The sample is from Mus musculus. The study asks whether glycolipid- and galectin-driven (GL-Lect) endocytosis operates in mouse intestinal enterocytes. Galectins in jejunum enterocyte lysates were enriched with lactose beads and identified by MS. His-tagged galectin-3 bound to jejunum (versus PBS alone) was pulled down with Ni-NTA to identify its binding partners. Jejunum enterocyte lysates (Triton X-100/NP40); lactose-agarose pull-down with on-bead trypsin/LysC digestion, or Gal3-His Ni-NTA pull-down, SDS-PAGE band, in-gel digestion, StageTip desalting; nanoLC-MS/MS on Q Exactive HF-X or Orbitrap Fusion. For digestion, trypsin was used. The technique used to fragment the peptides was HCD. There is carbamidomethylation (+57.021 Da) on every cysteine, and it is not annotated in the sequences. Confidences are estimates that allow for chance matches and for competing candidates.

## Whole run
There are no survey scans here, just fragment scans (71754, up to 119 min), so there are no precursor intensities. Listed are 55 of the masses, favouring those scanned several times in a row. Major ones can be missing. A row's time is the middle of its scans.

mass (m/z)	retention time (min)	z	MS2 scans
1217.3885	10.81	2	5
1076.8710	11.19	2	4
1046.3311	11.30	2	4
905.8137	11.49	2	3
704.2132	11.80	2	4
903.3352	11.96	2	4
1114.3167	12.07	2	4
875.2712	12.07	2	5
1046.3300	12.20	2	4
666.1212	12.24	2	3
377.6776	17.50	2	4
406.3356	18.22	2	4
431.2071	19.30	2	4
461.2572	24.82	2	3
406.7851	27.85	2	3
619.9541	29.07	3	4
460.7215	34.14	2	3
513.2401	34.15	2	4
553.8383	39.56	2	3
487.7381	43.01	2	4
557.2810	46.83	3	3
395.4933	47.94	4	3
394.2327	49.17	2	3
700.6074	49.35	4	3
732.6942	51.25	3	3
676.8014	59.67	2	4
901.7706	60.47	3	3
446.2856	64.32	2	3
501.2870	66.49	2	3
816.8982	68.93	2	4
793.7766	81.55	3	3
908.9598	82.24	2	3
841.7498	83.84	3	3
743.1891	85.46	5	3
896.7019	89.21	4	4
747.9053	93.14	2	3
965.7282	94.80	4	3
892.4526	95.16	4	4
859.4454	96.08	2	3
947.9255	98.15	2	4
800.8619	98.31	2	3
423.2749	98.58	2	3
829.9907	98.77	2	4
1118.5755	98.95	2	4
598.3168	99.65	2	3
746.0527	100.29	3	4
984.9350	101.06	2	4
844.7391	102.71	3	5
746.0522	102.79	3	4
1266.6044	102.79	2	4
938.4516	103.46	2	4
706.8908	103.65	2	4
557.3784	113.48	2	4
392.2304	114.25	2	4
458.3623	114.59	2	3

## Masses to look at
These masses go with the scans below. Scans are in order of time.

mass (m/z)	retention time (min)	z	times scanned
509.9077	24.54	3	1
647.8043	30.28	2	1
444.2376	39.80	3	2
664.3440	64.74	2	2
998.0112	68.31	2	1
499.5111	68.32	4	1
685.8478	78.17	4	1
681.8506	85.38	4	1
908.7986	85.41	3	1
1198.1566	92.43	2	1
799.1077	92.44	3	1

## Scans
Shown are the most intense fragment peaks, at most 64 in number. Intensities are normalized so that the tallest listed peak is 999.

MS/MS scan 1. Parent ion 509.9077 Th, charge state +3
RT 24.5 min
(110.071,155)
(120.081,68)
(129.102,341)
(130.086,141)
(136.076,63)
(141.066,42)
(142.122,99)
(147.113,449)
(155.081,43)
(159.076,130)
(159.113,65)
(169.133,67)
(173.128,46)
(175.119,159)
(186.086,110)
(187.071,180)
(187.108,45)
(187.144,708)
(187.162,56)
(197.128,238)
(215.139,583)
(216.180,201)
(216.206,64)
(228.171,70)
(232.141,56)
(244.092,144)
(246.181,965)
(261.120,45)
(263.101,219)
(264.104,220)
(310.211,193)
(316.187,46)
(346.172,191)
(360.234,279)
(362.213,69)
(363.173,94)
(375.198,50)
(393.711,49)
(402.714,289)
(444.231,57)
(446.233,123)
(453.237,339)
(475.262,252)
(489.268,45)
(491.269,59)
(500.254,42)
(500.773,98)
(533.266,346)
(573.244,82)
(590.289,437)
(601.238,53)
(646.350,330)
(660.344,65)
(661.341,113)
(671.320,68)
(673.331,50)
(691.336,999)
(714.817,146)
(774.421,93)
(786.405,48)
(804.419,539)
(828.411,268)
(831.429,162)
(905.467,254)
Best match: VSDFNHPHYQAGR
Estimated probability: 55%
Close rivals: anything else, 45%
Assignments:
y1 175.119
y2 232.141
y7 828.411
y12++ 714.817
b2 187.108
a2 159.113
imm H 110.071
imm F 120.081
imm Y 136.076

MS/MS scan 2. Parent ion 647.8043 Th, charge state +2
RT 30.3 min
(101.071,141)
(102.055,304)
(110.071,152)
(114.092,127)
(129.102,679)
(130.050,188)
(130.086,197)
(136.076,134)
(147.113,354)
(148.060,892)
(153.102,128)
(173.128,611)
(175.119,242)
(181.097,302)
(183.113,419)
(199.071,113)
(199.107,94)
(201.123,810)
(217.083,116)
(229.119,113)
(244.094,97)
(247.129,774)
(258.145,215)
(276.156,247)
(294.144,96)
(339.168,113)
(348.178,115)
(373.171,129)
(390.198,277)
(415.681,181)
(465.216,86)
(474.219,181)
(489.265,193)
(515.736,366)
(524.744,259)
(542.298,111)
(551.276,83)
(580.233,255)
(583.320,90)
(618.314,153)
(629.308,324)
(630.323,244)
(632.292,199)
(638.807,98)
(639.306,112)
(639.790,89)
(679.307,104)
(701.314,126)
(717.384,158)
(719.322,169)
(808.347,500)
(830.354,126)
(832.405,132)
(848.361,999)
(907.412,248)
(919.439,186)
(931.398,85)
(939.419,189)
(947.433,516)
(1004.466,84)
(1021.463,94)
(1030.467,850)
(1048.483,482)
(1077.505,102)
Best match: KTEDSASEVTVE
Estimated probability: 99%
Assignments:
y1 148.060
y2 247.129
y3 348.178
b4 474.219
b6 632.292
b7 719.322
b8 848.361
b9 947.433
b10 1048.483
b10++ 524.744
y1-H2O 130.050
y2-H2O 229.119
b7-H2O 701.314
b8-H2O 830.354
b8-H2O++ 415.681
b9-H2O++ 465.216
b10-H2O 1030.467
b10-H2O++ 515.736
a9 919.439
parent-H2O++ 638.807
int VT-CO 173.128
int VT-H2O 183.113
int SE-H2O 199.071
int VT 201.123
int SE 217.083
imm E 102.055
parent-H2O++ isotope 639.306

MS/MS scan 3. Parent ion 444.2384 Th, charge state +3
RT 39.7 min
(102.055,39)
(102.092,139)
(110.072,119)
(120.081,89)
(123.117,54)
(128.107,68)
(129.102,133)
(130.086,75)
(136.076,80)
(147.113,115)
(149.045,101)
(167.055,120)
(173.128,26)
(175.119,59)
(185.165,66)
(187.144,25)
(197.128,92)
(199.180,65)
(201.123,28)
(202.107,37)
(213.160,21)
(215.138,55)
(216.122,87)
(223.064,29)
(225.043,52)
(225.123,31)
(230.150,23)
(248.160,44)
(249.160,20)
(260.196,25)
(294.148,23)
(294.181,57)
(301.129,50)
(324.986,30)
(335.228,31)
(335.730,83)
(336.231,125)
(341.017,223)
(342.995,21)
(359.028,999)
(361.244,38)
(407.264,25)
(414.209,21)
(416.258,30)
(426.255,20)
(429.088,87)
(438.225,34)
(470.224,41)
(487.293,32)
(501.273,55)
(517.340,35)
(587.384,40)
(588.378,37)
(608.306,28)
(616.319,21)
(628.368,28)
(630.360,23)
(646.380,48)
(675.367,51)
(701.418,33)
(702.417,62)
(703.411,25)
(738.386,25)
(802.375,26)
Best match: VTEHNETILFK
Estimated probability: 90%
Assignments:
y1 147.113
y2 294.181
y3 407.264
y8++ 501.273
y10++ 616.319
b2 201.123
y1-H2O 129.102
y1-NH3 130.086
a2 173.128
imm E 102.055
imm H 110.072
imm F 120.081

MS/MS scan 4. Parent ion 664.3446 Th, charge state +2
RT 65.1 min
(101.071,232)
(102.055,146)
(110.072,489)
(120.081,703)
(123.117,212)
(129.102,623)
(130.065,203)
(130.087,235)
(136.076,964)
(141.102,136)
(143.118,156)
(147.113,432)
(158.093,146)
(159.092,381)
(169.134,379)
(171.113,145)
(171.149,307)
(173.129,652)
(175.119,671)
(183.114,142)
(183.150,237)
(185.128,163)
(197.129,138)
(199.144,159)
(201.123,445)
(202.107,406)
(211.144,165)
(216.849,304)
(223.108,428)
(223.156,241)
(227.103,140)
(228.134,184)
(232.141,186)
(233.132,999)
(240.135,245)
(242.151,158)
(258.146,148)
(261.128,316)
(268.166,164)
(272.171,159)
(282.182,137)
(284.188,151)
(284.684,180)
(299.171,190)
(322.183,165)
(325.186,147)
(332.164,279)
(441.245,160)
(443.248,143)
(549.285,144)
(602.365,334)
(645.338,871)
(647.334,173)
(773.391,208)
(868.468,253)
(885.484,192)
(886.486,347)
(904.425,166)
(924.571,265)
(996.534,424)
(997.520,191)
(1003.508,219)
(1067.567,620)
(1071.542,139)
Best match: M(+15.99)IAGANFYIVGR
Estimated probability: 90%
Assignments:
y1 175.119
y2 232.141
y7 868.468
y9 996.534
y10 1067.567
b2 261.128
b3 332.164
y1-NH3 158.093
b2-CH4SO 197.129
b3-CH4SO 268.166
b4-CH4SO 325.186
a2 233.132
int IAG 242.151
imm F 120.081
imm Y 136.076

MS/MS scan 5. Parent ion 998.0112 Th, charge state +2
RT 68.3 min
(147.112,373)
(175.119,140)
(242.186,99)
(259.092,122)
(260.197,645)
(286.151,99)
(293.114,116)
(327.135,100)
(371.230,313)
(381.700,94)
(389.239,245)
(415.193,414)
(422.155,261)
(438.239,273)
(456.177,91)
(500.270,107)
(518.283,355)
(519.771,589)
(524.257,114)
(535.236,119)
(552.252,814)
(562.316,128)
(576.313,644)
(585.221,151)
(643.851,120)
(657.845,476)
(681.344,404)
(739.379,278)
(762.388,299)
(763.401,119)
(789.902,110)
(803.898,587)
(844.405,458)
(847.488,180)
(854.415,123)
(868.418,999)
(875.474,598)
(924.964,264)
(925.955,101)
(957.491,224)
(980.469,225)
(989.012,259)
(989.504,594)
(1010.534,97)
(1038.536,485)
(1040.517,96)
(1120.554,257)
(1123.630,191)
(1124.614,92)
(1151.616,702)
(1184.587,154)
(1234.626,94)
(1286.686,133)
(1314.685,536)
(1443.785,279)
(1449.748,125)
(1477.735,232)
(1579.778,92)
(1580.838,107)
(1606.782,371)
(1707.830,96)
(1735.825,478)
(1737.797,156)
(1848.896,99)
Best match: REEHPLLYLYYEELK
Estimated probability: 99%
Assignments:
y1 147.112
y2 260.197
y3 389.239
y4 518.283
y5 681.344
y6 844.405
y7 957.491
y8 1120.554
y11 1443.785
y12 1580.838
b2 286.151
b3 415.193
b4 552.252
b6 762.388
b7 875.474
b7++ 438.239
b8 1038.536
b8++ 519.771
b9 1151.616
b9++ 576.313
b10 1314.685
b10++ 657.845
b11 1477.735
b11++ 739.379
b12 1606.782
b12++ 803.898
b13 1735.825
b13++ 868.418
b14++ 924.964
y2-H2O 242.186
y3-H2O 371.230
y4-H2O 500.270
a4 524.257
a8 1010.534
a9 1123.630
a10 1286.686
a11 1449.748
a13 1707.830
parent-H2O++ 989.012
parent-NH3++ 989.504
int EE 259.092
int YE 293.114
int YY 327.135
int YEE 422.155
int YYE 456.177
int YEEL 535.236
int YYEE 585.221

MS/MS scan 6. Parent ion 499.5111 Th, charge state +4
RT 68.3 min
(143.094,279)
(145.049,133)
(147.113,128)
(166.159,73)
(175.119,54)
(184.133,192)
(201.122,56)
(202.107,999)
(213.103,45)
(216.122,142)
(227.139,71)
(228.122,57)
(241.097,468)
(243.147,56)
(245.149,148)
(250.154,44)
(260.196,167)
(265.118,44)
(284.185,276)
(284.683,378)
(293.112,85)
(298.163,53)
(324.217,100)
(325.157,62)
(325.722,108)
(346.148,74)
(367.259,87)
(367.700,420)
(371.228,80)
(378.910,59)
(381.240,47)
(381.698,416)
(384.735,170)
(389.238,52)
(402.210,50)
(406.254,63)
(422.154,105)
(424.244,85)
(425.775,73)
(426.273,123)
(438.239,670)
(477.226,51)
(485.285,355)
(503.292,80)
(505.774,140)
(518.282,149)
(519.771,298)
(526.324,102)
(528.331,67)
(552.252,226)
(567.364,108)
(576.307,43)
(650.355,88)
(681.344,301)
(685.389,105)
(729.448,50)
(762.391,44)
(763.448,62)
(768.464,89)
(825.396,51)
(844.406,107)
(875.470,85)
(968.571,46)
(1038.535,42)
The same neutral mass as scan 5, at another charge and at about the same time. Shared peaks include scan 5's b8++, b9++, y1, y2, y3, y4, y5 and y6.
Best match: REEHPLLYLYYEELK
Estimated probability: 99%
Assignments:
y1 147.113
y2 260.196
y3 389.238
y4 518.282
y5 681.344
y6 844.406
b4 552.252
b5++ 325.157
b6 762.391
b6++ 381.698
b7 875.470
b7++ 438.239
b8 1038.535
b8++ 519.771
b9++ 576.307
y3-H2O 371.228
int YEE 422.154

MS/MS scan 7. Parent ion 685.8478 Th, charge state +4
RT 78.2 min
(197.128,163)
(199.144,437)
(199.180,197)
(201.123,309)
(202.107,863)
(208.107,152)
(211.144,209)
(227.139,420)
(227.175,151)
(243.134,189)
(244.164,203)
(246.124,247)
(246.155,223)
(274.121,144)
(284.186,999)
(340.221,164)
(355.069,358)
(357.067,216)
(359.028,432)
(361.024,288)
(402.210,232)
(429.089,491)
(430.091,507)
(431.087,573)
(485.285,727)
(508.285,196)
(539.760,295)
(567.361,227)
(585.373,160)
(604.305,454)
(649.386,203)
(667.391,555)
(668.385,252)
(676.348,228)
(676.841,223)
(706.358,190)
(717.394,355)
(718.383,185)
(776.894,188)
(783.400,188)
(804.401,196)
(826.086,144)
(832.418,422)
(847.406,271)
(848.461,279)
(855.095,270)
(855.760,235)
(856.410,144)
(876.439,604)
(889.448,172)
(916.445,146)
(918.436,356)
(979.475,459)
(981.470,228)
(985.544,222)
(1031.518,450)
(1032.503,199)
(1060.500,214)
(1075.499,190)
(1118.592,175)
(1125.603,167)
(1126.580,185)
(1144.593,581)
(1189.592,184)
Best match: ISETEFRDPIYSIGM(+15.99)HNLLAYVR
Estimated probability: 90%
Assignments:
y4 508.285
y8 985.544
y10 1189.592
y13++ 776.894
y20+++ 804.401
y21+++ 847.406
y22+++ 876.439
b2 201.123
b9 1075.499
b18++ 1060.500
y10-CH4SO 1125.603

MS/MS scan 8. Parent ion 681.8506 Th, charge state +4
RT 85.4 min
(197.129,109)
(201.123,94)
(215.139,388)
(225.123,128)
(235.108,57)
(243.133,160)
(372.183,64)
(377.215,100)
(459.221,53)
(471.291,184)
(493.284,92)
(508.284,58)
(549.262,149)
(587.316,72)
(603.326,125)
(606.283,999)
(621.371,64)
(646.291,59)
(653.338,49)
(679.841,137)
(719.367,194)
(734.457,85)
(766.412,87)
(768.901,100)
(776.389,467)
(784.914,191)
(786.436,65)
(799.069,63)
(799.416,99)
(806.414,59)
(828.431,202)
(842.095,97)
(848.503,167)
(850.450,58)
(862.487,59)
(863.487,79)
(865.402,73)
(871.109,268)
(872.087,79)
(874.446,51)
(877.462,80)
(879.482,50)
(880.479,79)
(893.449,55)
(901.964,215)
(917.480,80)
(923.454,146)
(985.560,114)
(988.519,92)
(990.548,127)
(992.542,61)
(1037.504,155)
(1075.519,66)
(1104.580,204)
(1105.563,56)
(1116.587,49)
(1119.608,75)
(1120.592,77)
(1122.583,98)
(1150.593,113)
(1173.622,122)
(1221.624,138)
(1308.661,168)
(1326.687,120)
Relative to scan 7, this peptide measures about 15.99 Da lighter. Shared peaks include scan 7's b2, b9, y4 and y8. Moved by the same mass, divided by the ion's charge: that scan's y10 to 1173.622, y13++ to 768.901, y20+++ to 799.069, y21+++ to 842.095, y22+++ to 871.109.
Best match: ISETEFRDPIYSIGMHNLLAYVR
Estimated probability: 99%
Assignments:
y4 508.284
y5 621.371
y6 734.457
y7 848.503
y8 985.560
y8++ 493.284
y9 1116.587
y10 1173.622
y10++ 587.316
y13++ 768.901
y20+++ 799.069
y21+++ 842.095
y22+++ 871.109
b2 201.123
b9 1075.519
b13++ 776.389
Probable co-eluting peptide: ELFSPLHALNFGIGGDTTR (3+), giving b2 243.133, y3 377.215, y5 549.262, y6 606.283, y7 719.367, y9 923.454, y10 1037.504, y11 1150.593, y12 1221.624, b12 1326.687

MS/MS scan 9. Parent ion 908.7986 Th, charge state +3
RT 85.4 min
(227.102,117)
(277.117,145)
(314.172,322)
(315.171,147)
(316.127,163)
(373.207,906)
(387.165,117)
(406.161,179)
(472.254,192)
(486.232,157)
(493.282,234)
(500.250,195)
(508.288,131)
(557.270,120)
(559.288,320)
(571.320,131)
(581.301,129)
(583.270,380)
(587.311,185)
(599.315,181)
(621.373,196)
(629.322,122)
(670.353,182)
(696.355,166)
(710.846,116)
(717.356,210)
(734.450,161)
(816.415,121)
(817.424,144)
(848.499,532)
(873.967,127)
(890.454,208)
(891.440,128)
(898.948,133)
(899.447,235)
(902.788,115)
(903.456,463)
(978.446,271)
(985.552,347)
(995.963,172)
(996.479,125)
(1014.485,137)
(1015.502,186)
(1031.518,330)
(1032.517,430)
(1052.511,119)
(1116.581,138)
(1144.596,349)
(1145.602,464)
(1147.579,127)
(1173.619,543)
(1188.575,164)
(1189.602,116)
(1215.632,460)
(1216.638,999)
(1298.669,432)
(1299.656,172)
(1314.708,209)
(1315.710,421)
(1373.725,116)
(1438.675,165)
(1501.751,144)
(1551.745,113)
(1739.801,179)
Same neutral mass as scan 8, at another charge and at about the same time. The peaks in common include scan 8's y5, y6, y7, y8, y8++, y9, y10 and y10++.
Best match: ISETEFRDPIYSIGMHNLLAYVR
Estimated probability: 99%
Assignments:
y4 508.288
y5 621.373
y6 734.450
y7 848.499
y8 985.552
y8++ 493.282
y9 1116.581
y10 1173.619
y10++ 587.311
y12 1373.725
y15++ 873.967
y19++ 1147.579
b8 978.446
b10 1188.575
b12 1438.675
b13 1551.745
b15 1739.801
b17++ 995.963
b18++ 1052.511
y20-NH3++ 1189.602
b12-H2O++ 710.846
parent-H2O+++ 902.788
Probable co-eluting peptide: LAEWVAIQSVSAWPEK (2+), giving b3 314.172, y3 373.207, b4 500.250, y4 559.288, b5 599.315, b6 670.353, y6 717.356, y7 816.415, y8 903.456, y10 1144.596, y11 1215.632

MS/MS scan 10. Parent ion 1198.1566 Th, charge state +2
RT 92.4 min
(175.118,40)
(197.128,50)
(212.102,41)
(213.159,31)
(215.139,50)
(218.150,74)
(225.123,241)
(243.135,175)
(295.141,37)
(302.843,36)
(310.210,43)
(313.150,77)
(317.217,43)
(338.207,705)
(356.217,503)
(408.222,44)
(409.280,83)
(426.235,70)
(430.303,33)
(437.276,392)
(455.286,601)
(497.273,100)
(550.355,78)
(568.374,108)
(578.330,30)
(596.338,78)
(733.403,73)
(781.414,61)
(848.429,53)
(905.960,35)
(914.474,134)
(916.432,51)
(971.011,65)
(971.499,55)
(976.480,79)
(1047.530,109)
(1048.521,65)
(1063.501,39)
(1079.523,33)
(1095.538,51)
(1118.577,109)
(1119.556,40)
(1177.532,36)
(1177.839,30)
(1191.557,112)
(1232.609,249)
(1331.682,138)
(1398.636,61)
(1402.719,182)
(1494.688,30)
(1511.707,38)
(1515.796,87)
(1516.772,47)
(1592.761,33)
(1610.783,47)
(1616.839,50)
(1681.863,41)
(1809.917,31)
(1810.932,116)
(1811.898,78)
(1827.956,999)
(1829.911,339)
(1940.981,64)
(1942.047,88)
Best match: (+42.01)-SLLVIPNTLAVNAAQDSTDLVAK
Estimated probability: 85%
Close rivals: anything else, 15%
Assignments:
y2 218.150
y3 317.217
y4 430.303
y7 733.403
y8 848.429
y9 976.480
y10 1047.530
y11 1118.577
y12 1232.609
y13 1331.682
y14 1402.719
y15 1515.796
y16 1616.839
y18 1827.956
y18++ 914.474
y19++ 971.011
b2 243.135
b3 356.217
b4 455.286
b5 568.374
y18-H2O 1809.917
y18-NH3 1810.932
y18-NH3++ 905.960
b2-H2O 225.123
b3-H2O 338.207
b4-H2O 437.276
b5-H2O 550.355
a2 215.139
int PN 212.102
int LV 213.159
int PNT-H2O 295.141
int VIP 310.210
int PNT 313.150
int IPNT 426.235
int PNTLA 497.273
int PNTLAV 596.338

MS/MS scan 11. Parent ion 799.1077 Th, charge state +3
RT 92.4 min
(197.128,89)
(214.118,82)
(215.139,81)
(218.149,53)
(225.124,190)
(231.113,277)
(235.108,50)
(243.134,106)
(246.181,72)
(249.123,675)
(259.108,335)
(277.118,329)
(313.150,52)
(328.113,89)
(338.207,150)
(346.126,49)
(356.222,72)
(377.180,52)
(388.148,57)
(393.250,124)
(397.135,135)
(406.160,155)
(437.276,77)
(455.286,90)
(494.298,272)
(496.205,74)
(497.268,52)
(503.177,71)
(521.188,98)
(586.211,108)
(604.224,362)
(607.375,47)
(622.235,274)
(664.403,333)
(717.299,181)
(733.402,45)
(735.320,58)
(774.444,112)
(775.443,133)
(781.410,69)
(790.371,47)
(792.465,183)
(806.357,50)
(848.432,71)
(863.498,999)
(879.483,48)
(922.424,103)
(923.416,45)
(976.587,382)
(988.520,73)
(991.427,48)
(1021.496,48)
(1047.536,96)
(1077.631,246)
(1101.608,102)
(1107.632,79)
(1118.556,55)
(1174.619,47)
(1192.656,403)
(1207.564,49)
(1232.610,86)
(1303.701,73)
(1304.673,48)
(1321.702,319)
Best match: (+42.01)-SLLVIPNTLAVNAAQDSTDLVAK
Estimated probability: 35%
Close rivals: anything else, 65%
Assignments:
y2 218.149
y7 733.402
y8 848.432
y10 1047.536
y11 1118.556
y12 1232.610
b2 243.134
b3 356.222
b4 455.286
b2-H2O 225.124
b3-H2O 338.207
b4-H2O 437.276
b8-NH3 863.498
b9-NH3 976.587
a2 215.139
int PNT 313.150
int PNTLA 497.268

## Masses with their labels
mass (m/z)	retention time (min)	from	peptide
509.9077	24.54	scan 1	VSDFNHPHYQAGR (uncertain)
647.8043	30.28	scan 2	KTEDSASEVTVE
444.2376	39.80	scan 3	VTEHNETILFK
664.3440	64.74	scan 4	M(+15.99)IAGANFYIVGR
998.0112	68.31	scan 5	REEHPLLYLYYEELK
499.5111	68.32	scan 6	REEHPLLYLYYEELK
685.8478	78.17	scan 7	ISETEFRDPIYSIGM(+15.99)HNLLAYVR
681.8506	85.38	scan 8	ISETEFRDPIYSIGMHNLLAYVR
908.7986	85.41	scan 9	ISETEFRDPIYSIGMHNLLAYVR
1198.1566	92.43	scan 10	(+42.01)-SLLVIPNTLAVNAAQDSTDLVAK
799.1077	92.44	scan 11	(+42.01)-SLLVIPNTLAVNAAQDSTDLVAK (only a guess)